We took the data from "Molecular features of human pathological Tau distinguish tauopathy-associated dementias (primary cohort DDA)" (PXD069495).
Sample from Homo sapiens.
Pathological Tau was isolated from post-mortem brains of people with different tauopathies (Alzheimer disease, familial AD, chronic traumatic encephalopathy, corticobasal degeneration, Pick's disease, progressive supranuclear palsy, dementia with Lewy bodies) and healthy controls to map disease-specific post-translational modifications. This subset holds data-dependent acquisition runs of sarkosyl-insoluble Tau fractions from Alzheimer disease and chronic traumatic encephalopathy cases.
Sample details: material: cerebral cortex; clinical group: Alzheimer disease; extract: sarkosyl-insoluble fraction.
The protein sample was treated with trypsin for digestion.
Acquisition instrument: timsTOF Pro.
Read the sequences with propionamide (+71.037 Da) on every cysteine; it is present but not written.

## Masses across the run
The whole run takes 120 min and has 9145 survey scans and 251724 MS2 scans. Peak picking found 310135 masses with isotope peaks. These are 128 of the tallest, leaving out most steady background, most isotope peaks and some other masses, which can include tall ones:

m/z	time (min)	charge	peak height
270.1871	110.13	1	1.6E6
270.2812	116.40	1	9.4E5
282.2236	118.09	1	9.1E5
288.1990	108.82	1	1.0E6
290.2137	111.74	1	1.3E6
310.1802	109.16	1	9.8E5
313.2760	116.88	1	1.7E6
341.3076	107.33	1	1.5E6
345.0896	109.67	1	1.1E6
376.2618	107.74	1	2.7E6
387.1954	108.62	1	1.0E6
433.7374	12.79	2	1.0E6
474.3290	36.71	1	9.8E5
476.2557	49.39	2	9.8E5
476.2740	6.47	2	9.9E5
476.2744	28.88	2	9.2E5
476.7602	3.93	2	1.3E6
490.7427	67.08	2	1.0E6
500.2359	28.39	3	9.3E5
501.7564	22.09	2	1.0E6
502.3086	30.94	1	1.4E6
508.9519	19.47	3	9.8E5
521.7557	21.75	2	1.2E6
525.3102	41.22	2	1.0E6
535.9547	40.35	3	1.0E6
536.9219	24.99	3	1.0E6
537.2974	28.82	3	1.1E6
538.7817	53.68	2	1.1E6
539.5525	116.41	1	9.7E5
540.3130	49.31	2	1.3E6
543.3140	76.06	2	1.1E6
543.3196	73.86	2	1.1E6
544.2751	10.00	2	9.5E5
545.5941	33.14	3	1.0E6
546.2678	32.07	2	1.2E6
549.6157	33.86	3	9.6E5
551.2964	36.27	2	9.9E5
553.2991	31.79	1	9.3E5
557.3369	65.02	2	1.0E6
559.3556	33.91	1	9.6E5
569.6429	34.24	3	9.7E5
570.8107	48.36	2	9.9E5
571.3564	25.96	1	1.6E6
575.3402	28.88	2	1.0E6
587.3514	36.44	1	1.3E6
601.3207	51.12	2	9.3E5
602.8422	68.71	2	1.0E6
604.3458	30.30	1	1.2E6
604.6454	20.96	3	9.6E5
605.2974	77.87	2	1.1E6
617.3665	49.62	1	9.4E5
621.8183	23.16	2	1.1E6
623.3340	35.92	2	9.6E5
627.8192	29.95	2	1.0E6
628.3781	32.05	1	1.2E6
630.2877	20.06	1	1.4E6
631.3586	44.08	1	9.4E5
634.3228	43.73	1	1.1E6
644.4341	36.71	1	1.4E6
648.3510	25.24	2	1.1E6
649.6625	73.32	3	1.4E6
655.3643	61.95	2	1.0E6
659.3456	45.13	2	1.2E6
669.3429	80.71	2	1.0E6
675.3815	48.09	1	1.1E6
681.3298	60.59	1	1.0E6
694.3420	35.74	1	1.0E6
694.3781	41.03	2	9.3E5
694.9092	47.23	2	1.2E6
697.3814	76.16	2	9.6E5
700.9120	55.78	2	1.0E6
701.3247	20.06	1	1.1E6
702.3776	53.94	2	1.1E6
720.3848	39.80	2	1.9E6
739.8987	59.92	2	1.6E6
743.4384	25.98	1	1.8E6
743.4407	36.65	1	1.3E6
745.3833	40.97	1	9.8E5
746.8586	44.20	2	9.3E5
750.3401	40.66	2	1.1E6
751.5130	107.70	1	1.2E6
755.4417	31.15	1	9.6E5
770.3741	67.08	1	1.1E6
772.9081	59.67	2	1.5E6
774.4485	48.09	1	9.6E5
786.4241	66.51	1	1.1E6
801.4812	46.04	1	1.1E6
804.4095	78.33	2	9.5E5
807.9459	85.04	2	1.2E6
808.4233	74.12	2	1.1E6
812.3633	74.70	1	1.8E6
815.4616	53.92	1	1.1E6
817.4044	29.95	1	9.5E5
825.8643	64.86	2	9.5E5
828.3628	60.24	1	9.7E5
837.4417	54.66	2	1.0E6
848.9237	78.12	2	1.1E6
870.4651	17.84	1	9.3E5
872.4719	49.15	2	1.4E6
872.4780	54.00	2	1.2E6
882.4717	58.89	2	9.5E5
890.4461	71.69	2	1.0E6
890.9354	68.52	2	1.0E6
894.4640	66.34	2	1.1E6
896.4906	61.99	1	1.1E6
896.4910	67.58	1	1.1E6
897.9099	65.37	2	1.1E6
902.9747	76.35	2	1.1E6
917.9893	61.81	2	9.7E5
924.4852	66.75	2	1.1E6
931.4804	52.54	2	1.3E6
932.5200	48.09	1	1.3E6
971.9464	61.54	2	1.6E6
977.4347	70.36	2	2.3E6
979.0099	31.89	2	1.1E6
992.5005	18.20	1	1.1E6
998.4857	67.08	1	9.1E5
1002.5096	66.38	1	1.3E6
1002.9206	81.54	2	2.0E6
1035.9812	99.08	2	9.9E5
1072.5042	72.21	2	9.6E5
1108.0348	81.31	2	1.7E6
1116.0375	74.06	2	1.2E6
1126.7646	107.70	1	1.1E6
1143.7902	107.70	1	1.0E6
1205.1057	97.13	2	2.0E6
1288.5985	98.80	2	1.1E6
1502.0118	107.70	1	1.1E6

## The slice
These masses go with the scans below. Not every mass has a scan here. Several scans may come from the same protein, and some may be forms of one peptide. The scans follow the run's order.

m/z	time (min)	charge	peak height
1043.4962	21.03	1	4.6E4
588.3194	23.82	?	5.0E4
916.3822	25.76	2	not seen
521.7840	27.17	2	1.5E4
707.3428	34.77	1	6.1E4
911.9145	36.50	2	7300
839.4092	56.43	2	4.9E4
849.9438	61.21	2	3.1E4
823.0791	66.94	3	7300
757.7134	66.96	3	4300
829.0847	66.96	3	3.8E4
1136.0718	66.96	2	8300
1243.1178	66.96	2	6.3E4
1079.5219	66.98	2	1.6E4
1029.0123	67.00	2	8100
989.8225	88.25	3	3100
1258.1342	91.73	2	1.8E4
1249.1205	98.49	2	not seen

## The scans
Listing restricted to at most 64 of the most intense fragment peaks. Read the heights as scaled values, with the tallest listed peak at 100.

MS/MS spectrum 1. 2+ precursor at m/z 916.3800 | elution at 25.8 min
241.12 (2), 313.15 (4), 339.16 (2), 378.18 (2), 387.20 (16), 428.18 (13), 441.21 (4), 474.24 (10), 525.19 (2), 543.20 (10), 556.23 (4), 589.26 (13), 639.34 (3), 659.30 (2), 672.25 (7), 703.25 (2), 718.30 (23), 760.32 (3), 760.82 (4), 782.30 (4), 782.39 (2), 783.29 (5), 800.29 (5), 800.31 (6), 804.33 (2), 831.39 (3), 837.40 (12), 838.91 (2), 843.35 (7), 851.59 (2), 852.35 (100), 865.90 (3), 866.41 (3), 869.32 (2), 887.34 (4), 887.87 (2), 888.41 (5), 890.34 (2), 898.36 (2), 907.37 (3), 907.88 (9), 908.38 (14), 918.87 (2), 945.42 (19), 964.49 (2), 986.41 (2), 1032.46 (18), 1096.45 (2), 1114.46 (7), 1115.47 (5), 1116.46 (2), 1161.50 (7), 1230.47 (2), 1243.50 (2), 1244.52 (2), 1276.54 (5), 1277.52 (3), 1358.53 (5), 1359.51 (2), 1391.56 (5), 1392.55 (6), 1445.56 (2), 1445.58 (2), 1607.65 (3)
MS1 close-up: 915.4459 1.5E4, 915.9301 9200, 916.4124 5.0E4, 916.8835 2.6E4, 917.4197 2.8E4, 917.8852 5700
Ion assignments:
313.15,b4
387.20,y3
428.18,int(PSQD)
441.21,b5
474.24,y4
543.20,int(PSQDD)
556.23,b6
589.26,y5
672.25,int(PSQDDE)
718.30,y6
760.32,y14^2
760.82,y14^2 M+1
782.30,b8-H2O
783.29,b8-NH3
800.31,b8
831.39,y7
843.35,y16-H2O^2
852.35,y16^2
869.32,b9-H2O
887.34,b9
887.87,y17^2
888.41,y8
907.37,prec-H2O^2
907.88,prec-NH3^2
908.38,prec-NH3^2 M+1
945.42,y9
1032.46,y10
1096.45,b12-H2O
1114.46,b12
1161.50,y11
1243.50,b13
1276.54,y12
1358.53,b14
1391.56,y13
1445.56,b15
Sequence: GAPSQDDESGGIEDSPDR
Probability correct: 0.99
Protein: Band 4.1-like protein 1 (EPB41L1, Q9H4G0)

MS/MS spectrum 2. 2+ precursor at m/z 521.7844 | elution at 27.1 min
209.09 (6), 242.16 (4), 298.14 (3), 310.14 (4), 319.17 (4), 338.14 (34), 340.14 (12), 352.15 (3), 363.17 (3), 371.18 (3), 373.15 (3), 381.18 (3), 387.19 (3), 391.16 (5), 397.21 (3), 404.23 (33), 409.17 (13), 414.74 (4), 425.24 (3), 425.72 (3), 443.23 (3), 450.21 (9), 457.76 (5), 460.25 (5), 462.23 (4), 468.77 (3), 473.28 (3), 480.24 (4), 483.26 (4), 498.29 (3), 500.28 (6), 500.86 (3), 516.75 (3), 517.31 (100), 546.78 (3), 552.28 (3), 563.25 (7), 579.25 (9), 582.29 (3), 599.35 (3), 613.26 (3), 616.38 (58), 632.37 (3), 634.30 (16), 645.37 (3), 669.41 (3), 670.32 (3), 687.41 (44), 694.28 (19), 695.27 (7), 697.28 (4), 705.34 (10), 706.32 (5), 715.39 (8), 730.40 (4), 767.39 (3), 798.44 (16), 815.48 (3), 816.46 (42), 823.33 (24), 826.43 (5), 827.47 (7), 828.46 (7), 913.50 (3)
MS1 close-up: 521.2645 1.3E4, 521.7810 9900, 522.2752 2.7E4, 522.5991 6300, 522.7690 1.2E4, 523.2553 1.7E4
Ion assignments:
209.09,b2-H2O
298.14,int(PEA)
338.14,b3-H2O
387.19,y3-NH3
397.21,int(PEAV)
404.23,y3
409.17,b4-H2O
500.28,y4-NH3
517.31,y4
599.35,y5-NH3
616.38,y5
669.41,y6-H2O
687.41,y6
767.39,b7
798.44,y7-H2O
816.46,y7
913.50,y8
Sequence: EPEAVLQTR
Probability correct: 0.99
Protein: Band 4.1-like protein 1 (EPB41L1, Q9H4G0)

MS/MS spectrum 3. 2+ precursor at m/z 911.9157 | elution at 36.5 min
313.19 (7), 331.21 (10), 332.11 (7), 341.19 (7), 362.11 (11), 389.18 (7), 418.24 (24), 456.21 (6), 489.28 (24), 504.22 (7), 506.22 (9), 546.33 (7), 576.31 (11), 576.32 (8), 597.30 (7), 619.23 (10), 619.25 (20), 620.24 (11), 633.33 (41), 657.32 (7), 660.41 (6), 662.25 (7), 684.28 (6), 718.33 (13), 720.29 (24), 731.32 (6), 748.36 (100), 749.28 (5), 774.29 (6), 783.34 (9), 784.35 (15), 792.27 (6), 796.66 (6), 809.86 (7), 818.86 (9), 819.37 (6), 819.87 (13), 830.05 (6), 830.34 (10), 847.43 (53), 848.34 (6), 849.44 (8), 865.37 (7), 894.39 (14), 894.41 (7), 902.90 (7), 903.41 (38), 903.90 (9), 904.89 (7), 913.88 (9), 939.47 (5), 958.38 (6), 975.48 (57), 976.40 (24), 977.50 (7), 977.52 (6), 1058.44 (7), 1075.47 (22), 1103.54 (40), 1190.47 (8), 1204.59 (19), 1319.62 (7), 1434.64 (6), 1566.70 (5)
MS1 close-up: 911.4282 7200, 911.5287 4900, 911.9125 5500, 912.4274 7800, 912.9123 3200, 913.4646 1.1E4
Ion assignments:
331.21,y3
332.11,int(DN(deam)T)
389.18,b4
418.24,y4
489.28,y5
504.22,b5
576.31,y6
619.25,b6
633.33,y7
720.29,b7
731.32,y8-NH3
748.36,y8
783.34,y15^2
809.86,y16-H2O^2
818.86,y16^2
830.34,b8-H2O
847.43,y9
848.34,b8
902.90,prec-H2O^2
903.41,prec-NH3^2
958.38,b9-H2O
975.48,y10
976.40,b9
1058.44,b10-NH3
1075.47,b10
1103.54,y11
1204.59,y12
1319.62,y13
1434.64,y14
Sequence: VSAMDN(deam)TQQVDGSASVGR
Probability correct: 0.99
Protein: Band 4.1-like protein 1 (EPB41L1, Q9H4G0)

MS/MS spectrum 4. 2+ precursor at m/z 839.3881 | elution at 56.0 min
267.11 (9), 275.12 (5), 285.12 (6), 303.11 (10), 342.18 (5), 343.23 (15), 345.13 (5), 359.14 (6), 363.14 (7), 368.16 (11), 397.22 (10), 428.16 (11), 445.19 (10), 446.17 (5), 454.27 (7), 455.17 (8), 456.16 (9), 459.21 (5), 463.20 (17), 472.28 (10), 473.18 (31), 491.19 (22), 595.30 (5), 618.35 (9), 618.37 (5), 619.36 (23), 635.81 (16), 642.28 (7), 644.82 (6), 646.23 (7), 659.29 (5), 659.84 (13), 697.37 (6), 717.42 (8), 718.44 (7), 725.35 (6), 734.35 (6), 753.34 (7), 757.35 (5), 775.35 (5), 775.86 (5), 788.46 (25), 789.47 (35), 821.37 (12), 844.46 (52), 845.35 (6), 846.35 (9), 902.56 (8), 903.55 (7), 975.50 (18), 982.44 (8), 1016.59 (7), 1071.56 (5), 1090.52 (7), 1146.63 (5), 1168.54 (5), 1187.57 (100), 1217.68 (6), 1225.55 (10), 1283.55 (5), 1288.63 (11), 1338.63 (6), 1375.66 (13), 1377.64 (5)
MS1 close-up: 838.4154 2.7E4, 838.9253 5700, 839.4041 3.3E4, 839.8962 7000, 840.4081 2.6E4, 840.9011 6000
Ion assignments:
275.12,a3
303.11,b3
343.23,y3
454.27,y4-H2O
463.20,a5
472.28,y4
473.18,b5-H2O
491.19,b5
635.81,y11-H2O^2
644.82,y11^2
775.35,y13^2
844.46,y7
975.50,y8
1090.52,y9
1187.57,y10
1288.63,y11
1375.66,y12
Sequence: GACSTPDMPQFEPVK
Probability correct: 0.99
Protein: Band 4.1-like protein 1 (EPB41L1, Q9H4G0)

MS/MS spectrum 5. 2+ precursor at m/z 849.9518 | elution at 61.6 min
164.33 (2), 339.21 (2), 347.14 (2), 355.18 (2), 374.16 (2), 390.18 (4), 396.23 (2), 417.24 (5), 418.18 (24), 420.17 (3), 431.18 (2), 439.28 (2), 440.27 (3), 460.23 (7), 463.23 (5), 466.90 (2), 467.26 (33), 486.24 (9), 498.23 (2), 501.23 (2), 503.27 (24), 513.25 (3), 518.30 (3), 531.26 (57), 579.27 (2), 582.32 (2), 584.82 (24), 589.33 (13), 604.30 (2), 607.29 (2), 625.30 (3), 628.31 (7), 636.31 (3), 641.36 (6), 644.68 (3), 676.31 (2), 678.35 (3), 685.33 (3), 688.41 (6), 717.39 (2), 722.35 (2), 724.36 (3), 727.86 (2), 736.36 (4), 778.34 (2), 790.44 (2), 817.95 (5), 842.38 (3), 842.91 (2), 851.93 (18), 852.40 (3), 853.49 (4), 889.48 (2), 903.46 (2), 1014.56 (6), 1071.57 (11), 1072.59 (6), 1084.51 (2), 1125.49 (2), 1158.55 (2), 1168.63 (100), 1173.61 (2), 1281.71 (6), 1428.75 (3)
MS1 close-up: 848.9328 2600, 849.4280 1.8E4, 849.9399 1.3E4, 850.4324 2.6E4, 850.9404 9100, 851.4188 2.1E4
Ion assignments:
417.24,y3
418.18,b5
467.26,b6-CH4SO
503.27,a6
513.25,b6-H2O
518.30,y4
531.26,b6
584.82,y11^2
589.33,y5
628.31,b7
641.36,y12^2
685.33,b8
688.41,y6
817.95,prec-CH4SO^2
1014.56,y9
1071.57,y10
1168.63,y11
1281.71,y12
1428.75,y13
Sequence: GAAAM(ox)IPGPQTVATEIR
Probability correct: 0.99
Protein: Band 4.1-like protein 1 (EPB41L1, Q9H4G0)

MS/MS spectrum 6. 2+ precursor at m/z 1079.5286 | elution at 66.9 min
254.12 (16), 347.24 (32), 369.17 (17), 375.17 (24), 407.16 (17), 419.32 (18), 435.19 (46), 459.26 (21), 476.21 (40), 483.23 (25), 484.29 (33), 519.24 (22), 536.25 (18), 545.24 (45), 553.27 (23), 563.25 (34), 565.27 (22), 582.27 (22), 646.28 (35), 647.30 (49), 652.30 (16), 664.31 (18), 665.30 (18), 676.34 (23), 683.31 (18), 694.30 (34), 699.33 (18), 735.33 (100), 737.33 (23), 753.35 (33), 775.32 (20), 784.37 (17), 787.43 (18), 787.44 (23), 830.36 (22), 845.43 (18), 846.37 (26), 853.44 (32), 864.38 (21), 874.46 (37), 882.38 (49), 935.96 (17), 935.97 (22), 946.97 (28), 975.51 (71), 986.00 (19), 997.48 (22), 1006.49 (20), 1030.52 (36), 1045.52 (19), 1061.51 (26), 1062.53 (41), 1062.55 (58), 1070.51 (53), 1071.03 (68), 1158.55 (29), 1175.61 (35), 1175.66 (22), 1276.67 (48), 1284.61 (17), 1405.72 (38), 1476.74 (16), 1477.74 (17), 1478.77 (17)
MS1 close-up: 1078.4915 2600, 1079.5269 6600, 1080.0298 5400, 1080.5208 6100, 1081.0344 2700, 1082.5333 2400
Ion assignments:
347.24,y3
435.19,b4-H2O
484.29,y4
563.25,b6-H2O
664.31,b7-H2O
735.33,b8-H2O
753.35,b8
787.43,y7
853.44,y17^2
864.38,b9-H2O
874.46,y8
882.38,b9
975.51,y9
997.48,b20-H2O^2
1006.49,b20^2
1045.52,y10-NH3
1062.55,y10
1070.51,prec-H2O^2
1071.03,prec-NH3^2
1175.61,y11
1276.67,y12
1284.61,b13
1405.72,y13
1476.74,y14
1477.74,y14 M+1
Sequence: TSTYGATAETLSTSTTTHVTK
Probability correct: 0.99
Protein: Band 4.1-like protein 1 (EPB41L1, Q9H4G0)

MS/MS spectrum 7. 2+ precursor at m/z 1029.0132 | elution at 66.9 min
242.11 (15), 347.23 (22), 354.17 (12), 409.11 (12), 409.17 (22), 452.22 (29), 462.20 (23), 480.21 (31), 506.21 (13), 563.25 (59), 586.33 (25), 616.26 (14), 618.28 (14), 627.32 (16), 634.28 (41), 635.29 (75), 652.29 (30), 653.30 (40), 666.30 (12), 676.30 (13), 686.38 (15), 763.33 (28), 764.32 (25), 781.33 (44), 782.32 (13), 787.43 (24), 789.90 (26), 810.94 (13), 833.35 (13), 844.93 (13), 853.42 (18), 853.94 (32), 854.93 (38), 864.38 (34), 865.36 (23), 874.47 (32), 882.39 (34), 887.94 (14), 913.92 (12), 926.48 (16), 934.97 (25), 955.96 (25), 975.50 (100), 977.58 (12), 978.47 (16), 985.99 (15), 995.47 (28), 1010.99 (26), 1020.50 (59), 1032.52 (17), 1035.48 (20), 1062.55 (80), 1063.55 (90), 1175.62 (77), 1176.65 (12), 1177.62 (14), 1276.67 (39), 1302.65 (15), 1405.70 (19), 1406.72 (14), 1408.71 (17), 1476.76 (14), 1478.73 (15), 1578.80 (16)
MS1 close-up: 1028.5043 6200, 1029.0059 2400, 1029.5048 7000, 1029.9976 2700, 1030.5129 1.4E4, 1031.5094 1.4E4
Against scan 6, the neutral mass is about 101.03 Da lighter. The two peak together, so the shorter may have broken off the longer in the ion source. The peaks in common include that scan's y7, y8, y9, y10, y11, y12, y13 and y14. Shifted by that mass, divided by the ion's charge: that scan's b9 to 781.33 (b8 here), b20^2 to 955.96 (b19^2 here).
Ion assignments:
347.23,y3
409.17,b4
452.22,a5
462.20,b5-H2O
480.21,b5
563.25,b6-H2O
634.28,b7-H2O
652.29,b7
686.38,y6
763.33,b8-H2O
781.33,b8
787.43,y7
844.93,y17-NH3^2
853.42,y17^2
864.38,b9-H2O
874.47,y8
882.39,b9
934.97,y18^2
955.96,b19^2
975.50,y9
995.47,b10
1020.50,prec-NH3^2
1062.55,y10
1063.55,y10 M+1
1175.62,y11
1276.67,y12
1405.70,y13
1476.76,y14
Sequence: STYGATAETLSTSTTTHVTK
Probability correct: 0.99
Protein: Band 4.1-like protein 1 (EPB41L1, Q9H4G0)

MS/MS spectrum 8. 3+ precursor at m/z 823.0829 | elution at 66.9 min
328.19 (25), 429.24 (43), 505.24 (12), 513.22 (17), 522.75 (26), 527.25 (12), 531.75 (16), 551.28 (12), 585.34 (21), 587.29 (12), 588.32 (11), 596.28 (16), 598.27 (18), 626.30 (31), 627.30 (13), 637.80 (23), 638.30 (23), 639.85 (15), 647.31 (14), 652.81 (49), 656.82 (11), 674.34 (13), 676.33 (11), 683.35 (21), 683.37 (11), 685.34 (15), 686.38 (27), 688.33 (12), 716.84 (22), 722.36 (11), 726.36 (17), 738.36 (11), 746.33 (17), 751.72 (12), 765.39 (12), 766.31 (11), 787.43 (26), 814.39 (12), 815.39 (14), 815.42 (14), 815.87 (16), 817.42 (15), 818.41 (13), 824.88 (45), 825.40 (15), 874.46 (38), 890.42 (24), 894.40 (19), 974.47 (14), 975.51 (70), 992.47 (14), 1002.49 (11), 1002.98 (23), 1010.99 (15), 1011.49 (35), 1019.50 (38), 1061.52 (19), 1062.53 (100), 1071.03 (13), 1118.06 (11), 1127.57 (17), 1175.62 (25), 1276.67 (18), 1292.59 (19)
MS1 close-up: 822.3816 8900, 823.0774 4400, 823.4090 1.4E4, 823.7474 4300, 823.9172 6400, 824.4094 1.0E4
Ion assignments:
328.19,b3
429.24,b4
585.34,y5
588.32,y11^2
686.38,y6
787.43,y7
874.46,y8
890.42,b9
975.51,y9
1010.99,y20-H2O^2
1011.49,y20-NH3^2
1061.52,y21-H2O^2
1062.53,b11
1118.06,y22-H2O^2
1175.62,y11
1276.67,y12
1292.59,b13
Sequence: DVLTST(-h2o)YGATAETLSTSTTTHVTK
Probability correct: 0.10
Competing matches: DVLTS(-h2o)TYGATAETLSTSTTTHVTK (prob. 0.10); DVLTSTYGAT(-h2o)AETLSTSTTTHVTK (prob. 0.10)
Protein: Band 4.1-like protein 1 (EPB41L1, Q9H4G0), if the peptide is right

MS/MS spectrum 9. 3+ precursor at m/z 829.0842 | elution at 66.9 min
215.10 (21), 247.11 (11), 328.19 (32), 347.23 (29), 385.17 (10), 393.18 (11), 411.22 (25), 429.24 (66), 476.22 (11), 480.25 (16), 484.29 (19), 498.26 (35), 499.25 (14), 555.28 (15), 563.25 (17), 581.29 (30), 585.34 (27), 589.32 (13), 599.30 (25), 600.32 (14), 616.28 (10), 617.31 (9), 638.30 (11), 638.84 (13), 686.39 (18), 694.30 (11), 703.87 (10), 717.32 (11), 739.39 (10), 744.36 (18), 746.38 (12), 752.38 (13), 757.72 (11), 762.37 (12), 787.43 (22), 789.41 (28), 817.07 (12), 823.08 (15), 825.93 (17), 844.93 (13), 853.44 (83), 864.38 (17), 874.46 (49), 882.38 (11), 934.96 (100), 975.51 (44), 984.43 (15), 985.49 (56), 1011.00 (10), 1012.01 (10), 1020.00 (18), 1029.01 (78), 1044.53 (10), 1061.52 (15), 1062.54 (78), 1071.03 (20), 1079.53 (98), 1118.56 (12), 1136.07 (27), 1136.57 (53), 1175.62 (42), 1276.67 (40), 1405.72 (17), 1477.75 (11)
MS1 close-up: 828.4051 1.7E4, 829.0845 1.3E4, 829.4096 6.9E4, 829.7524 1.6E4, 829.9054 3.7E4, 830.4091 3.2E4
Relative to scan 6, this peptide measures about 327.19 Da heavier. The two peak together, so the shorter may have broken off the longer in the ion source. The peaks in common include scan 6's y7, y8, y9, y10, y11, y12, y13 and y17^2.
Ion assignments:
215.10,b2
328.19,b3
347.23,y3
393.18,int(TYGA)
411.22,b4-H2O
429.24,b4
484.29,y4
498.26,b5-H2O
585.34,y5
589.32,a6
599.30,b6-H2O
617.31,b6
638.84,y12^2
686.39,y6
757.72,y22^3
762.37,b7-H2O
787.43,y7
789.41,y15^2
823.08,prec-H2O^3
844.93,y17-NH3^2
853.44,y17^2
874.46,y8
934.96,y18^2
975.51,y9
985.49,y19^2
1020.00,y20-H2O^2
1029.01,y20^2
1044.53,y10-H2O
1062.54,y10
1071.03,y21-NH3^2
1079.53,y21^2
1136.07,y22^2
1136.57,y22^2 M+1
1175.62,y11
1276.67,y12
1405.72,y13
Sequence: DVLTSTYGATAETLSTSTTTHVTK
Probability correct: 0.99
Protein: Band 4.1-like protein 1 (EPB41L1, Q9H4G0)

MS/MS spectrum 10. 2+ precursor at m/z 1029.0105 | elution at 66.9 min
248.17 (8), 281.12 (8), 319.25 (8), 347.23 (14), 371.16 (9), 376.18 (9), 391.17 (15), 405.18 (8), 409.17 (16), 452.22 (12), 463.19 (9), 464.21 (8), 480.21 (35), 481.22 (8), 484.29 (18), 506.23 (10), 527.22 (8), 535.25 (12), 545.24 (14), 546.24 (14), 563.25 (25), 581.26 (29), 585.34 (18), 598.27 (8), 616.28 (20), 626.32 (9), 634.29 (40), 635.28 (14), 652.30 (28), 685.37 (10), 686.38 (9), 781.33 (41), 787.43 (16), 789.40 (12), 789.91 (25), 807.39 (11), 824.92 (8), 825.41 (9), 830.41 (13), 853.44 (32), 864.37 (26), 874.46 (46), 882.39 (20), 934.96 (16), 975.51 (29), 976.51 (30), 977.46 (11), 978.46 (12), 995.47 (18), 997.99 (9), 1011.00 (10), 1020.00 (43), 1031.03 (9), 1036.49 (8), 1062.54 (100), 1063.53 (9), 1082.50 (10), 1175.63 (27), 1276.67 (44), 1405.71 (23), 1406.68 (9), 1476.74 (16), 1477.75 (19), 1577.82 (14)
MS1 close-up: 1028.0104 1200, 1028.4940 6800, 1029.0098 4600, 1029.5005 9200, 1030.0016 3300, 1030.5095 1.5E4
Same precursor as scan 7 and at about the same time. Shared peaks include that scan's y9, y10, y11, y12, y13, y14, y17^2 and y18^2.
Ion assignments:
347.23,y3
391.17,b4-H2O
409.17,b4
480.21,b5
484.29,y4
563.25,b6-H2O
581.26,b6
585.34,y5
634.29,b7-H2O
652.30,b7
686.38,y6
781.33,b8
787.43,y7
789.40,y15^2
824.92,y16^2
853.44,y17^2
864.37,b9-H2O
874.46,y8
882.39,b9
934.96,y18^2
975.51,y9
976.51,y9 M+1
977.46,b10-H2O
978.46,b10-H2O M+1
995.47,b10
1020.00,prec-H2O^2
1062.54,y10
1082.50,b11
1175.63,y11
1276.67,y12
1405.71,y13
1476.74,y14
1477.75,y14 M+1
1577.82,y15
Sequence: STYGATAETLSTSTTTHVTK
Probability correct: 0.99
Protein: Band 4.1-like protein 1 (EPB41L1, Q9H4G0)

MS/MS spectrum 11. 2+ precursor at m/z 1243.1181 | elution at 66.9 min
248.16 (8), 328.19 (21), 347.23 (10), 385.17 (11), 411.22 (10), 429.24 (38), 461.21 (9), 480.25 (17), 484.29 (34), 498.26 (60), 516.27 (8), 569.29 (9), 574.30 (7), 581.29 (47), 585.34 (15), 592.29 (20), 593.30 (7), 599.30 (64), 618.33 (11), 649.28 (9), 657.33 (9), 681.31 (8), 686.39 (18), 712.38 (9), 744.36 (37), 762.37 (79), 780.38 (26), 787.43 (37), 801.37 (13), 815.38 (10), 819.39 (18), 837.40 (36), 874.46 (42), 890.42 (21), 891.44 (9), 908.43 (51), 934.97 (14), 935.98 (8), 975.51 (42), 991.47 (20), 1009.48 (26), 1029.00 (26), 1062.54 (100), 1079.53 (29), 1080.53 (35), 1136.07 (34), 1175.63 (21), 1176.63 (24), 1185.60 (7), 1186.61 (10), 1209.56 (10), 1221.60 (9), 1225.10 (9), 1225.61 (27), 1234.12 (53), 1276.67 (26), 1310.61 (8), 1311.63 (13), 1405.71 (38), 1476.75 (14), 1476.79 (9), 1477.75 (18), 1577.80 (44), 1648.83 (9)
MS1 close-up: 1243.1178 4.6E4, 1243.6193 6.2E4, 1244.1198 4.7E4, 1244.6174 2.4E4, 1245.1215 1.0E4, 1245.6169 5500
Same neutral mass as scan 9, in a different charge state and at about the same time. Recurring here: that scan's y10, y11, y12, y13, y18^2, y20^2, y21^2 and y22^2.
Ion assignments:
248.16,y2
328.19,b3
347.23,y3
411.22,b4-H2O
429.24,b4
484.29,y4
498.26,b5-H2O
516.27,b5
585.34,y5
599.30,b6-H2O
686.39,y6
762.37,b7-H2O
780.38,b7
787.43,y7
819.39,b8-H2O
837.40,b8
874.46,y8
890.42,b9-H2O
908.43,b9
934.97,y18^2
975.51,y9
991.47,b10-H2O
1009.48,b10
1029.00,y20^2
1062.54,y10
1079.53,y21^2
1080.53,b11
1136.07,y22^2
1175.63,y11
1176.63,y11 M+1
1185.60,y23^2
1209.56,b12
1234.12,prec-H2O^2
1276.67,y12
1310.61,b13
1405.71,y13
1476.75,y14
1477.75,y14 M+1
1577.80,y15
1648.83,y16
Sequence: DVLTSTYGATAETLSTSTTTHVTK
Probability correct: 0.99
Protein: Band 4.1-like protein 1 (EPB41L1, Q9H4G0)

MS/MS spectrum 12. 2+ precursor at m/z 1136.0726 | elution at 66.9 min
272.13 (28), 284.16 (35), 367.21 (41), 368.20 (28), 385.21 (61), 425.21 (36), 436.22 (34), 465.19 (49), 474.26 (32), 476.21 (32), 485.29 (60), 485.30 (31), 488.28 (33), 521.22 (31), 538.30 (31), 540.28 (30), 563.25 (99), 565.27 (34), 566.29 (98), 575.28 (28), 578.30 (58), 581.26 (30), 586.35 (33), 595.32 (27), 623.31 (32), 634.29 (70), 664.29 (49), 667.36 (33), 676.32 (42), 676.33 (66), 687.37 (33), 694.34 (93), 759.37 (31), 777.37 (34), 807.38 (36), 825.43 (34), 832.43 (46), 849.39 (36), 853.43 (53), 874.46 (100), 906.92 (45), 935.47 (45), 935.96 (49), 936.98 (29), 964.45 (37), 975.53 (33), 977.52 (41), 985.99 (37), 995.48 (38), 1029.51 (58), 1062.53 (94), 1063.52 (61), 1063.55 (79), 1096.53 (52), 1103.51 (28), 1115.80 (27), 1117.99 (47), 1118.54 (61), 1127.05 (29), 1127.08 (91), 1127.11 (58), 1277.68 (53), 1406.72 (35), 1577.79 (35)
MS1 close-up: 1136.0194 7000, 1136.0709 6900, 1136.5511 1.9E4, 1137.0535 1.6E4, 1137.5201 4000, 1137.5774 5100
Relative to scan 6, the neutral mass is about 113.09 Da heavier. The two peak together, so the shorter may have broken off the longer in the ion source. Recurring here: that scan's y8, y9, y10 and y17^2. Moved by the same mass: scan 6's b9 to 995.48 (b10 here).
Ion assignments:
284.16,b3-H2O
385.21,b4-H2O
566.29,b5
623.31,b6
676.33,b7-H2O
694.34,b7
777.37,b8-H2O
853.43,y17^2
874.46,y8
975.53,y9
995.48,b10
1062.53,y10
1096.53,b11
1127.08,prec-H2O^2
1577.79,y15
Sequence: LTSTYGATAETLSTSTTTHVTK
Probability correct: 0.80
Protein: Band 4.1-like protein 1 (EPB41L1, Q9H4G0), if the peptide is right

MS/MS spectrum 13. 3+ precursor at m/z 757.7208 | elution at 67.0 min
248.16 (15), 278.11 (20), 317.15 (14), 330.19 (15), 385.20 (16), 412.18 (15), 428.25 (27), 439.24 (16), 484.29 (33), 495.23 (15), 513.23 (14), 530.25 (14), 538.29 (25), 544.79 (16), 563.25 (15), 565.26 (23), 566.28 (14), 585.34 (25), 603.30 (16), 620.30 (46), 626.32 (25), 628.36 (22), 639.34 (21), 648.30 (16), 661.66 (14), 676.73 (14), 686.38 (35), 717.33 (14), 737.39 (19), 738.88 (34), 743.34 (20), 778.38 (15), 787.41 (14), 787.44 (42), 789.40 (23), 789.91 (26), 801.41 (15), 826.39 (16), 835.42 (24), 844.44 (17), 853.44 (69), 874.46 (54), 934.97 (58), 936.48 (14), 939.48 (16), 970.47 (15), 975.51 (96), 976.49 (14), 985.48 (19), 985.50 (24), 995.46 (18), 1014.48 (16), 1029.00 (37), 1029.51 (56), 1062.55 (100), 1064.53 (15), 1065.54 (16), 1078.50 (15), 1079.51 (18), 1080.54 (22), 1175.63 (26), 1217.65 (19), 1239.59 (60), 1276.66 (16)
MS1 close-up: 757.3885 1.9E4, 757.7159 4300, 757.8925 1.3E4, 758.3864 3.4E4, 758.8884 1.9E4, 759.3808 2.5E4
Relative to scan 6, the neutral mass is about 113.10 Da heavier. The two peak together, so the shorter may have broken off the longer in the ion source. The peaks in common include that scan's y4, y7, y8, y9, y10, y11, y12 and y17^2. Shifted by that mass: that scan's b9 to 995.46 (b10 here).
Ion assignments:
248.16,y2
385.20,b4-H2O
484.29,y4
538.29,a5
566.28,b5
585.34,y5
686.38,y6
738.88,y14^2
787.44,y7
789.40,y15^2
789.91,y15^2 M+1
844.44,y17-H2O^2
853.44,y17^2
874.46,y8
934.97,y18^2
975.51,y9
976.49,y19-H2O^2
985.50,y19^2
995.46,b10
1029.00,y20^2
1029.51,y20^2 M+1
1062.55,y10
1078.50,b11-H2O
1079.51,y21^2
1175.63,y11
1276.66,y12
Sequence: LTSTYGATAETLSTSTTTHVTK
Probability correct: 0.99
Protein: Band 4.1-like protein 1 (EPB41L1, Q9H4G0)

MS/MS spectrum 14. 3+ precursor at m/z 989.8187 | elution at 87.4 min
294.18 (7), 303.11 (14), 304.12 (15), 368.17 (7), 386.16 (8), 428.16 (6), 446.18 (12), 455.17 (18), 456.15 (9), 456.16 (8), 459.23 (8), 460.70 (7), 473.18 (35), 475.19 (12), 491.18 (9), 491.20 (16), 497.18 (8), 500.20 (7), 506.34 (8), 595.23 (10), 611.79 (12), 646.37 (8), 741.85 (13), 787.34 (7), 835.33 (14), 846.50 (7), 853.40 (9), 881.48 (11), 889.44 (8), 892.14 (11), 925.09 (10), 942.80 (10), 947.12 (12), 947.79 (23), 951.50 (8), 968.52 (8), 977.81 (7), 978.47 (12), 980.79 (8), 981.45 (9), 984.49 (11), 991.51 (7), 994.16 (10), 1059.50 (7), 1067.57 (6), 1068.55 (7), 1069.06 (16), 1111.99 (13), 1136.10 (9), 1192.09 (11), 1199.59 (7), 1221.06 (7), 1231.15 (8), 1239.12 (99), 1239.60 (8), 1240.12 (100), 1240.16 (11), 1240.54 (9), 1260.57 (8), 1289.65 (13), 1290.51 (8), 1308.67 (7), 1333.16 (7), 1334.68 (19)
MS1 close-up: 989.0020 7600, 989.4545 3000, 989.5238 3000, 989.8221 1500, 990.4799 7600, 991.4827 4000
Relative to scan 4, the neutral mass is about 1289.67 Da heavier. The peaks in common include scan 4's b3 and b5. Shifted by that mass, divided by the ion's charge: that scan's y11^2 to 1289.65 (y23^2 here).
Ion assignments:
303.11,b3
473.18,b5-H2O
491.20,b5
846.50,y8
881.48,y16^2
1067.57,y19^2
1111.99,b20^2
1239.12,y22^2
1289.65,y23^2
1308.67,y12
1333.16,y24^2
Sequence: GACSTPDMPQFEPVKTETMTVSSLAIR
Probability correct: 0.90
Protein: Band 4.1-like protein 1 (EPB41L1, Q9H4G0)

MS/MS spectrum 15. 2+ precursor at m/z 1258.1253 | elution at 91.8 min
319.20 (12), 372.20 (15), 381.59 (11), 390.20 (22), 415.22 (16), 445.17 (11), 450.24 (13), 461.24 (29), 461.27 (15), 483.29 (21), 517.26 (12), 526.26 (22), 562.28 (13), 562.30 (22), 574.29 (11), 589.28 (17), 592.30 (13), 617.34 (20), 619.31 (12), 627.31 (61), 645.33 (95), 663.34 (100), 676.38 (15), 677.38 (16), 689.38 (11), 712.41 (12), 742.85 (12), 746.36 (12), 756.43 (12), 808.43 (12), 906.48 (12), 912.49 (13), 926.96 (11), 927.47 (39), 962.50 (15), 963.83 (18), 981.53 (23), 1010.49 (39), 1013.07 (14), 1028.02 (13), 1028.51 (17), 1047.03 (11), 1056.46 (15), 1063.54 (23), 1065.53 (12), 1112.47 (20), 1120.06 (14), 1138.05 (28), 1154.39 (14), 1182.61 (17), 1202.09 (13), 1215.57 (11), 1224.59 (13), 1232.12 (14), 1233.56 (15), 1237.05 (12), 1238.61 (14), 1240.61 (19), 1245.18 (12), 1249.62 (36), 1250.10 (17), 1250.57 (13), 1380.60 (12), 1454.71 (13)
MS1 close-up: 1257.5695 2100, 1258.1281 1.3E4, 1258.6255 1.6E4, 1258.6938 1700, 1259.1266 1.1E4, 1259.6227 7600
Ion assignments:
372.20,b3-H2O
390.20,b3
461.24,b4
461.27,y4
562.28,b5
645.33,b6-H2O
663.34,b6
926.96,y17^2
1010.49,y9
1028.02,y19^2
1063.54,y20^2
1120.06,y21^2
1224.59,y11
1249.62,prec-NH3^2
1454.71,y13
Sequence: EFIATTPSITTETISTTMENSLK
Probability correct: 0.90
Protein: Band 4.1-like protein 1 (EPB41L1, Q9H4G0)

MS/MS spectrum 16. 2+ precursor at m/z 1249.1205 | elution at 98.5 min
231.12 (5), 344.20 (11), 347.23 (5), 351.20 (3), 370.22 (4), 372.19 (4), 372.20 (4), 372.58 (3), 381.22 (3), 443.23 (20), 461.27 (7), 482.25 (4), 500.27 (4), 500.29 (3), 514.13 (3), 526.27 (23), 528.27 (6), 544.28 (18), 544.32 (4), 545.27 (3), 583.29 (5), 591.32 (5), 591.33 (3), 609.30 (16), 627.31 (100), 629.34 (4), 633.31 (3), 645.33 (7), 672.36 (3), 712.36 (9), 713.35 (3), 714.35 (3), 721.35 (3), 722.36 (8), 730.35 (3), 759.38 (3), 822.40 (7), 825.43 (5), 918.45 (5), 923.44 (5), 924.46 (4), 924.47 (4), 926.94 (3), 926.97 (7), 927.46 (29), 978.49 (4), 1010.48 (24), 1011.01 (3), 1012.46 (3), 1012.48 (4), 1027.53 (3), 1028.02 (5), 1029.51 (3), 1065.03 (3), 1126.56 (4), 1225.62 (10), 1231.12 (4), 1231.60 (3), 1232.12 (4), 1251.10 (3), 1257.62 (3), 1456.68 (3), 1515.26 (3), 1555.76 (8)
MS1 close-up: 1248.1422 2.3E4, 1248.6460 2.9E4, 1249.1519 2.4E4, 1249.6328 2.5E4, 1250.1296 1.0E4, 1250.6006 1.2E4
Relative to scan 15, the neutral mass is about 18.01 Da lighter. Recurring here: scan 15's y4, y9, y17^2 and y19^2. Moved by the same mass: scan 15's b3 to 372.19, b4 to 443.23, b5 to 544.28, b6 to 645.33.
Ion assignments:
231.12,a2
344.20,a3
347.23,y3
372.19,b3
443.23,b4
461.27,y4
526.27,b5-H2O
544.28,b5
627.31,b6-H2O
645.33,b6
721.35,y6
822.40,y7
918.45,y17-NH3^2
923.44,y8
924.47,b9-H2O
926.97,y17^2
1010.48,y9
1028.02,y19^2
1126.56,b11-H2O
1555.76,y14
Sequence: (pyro)-EFIATTPSITTETISTTMENSLK
Probability correct: 0.75
Protein: Band 4.1-like protein 1 (EPB41L1, Q9H4G0), if the peptide is right

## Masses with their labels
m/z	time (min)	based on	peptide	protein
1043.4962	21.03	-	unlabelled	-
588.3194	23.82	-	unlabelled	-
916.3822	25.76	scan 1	GAPSQDDESGGIEDSPDR	EPB41L1
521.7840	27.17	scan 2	EPEAVLQTR	EPB41L1
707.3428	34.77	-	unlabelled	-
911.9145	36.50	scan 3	VSAMDN(deam)TQQVDGSASVGR	EPB41L1
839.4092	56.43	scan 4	GACSTPDMPQFEPVK	EPB41L1
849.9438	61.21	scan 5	GAAAM(ox)IPGPQTVATEIR	EPB41L1
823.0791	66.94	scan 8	DVLTST(-h2o)YGATAETLSTSTTTHVTK (only a guess)	EPB41L1, if the peptide is right
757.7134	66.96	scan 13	LTSTYGATAETLSTSTTTHVTK	EPB41L1
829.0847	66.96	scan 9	DVLTSTYGATAETLSTSTTTHVTK	EPB41L1
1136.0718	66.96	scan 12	LTSTYGATAETLSTSTTTHVTK (uncertain)	EPB41L1, if the peptide is right
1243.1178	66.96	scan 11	DVLTSTYGATAETLSTSTTTHVTK	EPB41L1
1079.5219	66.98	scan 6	TSTYGATAETLSTSTTTHVTK	EPB41L1
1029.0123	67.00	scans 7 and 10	STYGATAETLSTSTTTHVTK	EPB41L1
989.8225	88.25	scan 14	GACSTPDMPQFEPVKTETMTVSSLAIR	EPB41L1
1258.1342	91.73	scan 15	EFIATTPSITTETISTTMENSLK	EPB41L1
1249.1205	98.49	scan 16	(pyro)-EFIATTPSITTETISTTMENSLK (uncertain)	EPB41L1, if the peptide is right

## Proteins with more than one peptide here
- Scans 1, 2, 3, 4, 5, 6, 7, 9, 10, 11, 13, 14 and 15: 11 peptides of Band 4.1-like protein 1 (EPB41L1, Q9H4G0). These scans cover residues 664-708, 712-761, 765-781 and 790-813 of its 881 residues. Scans 8, 12 and 16 may belong here too.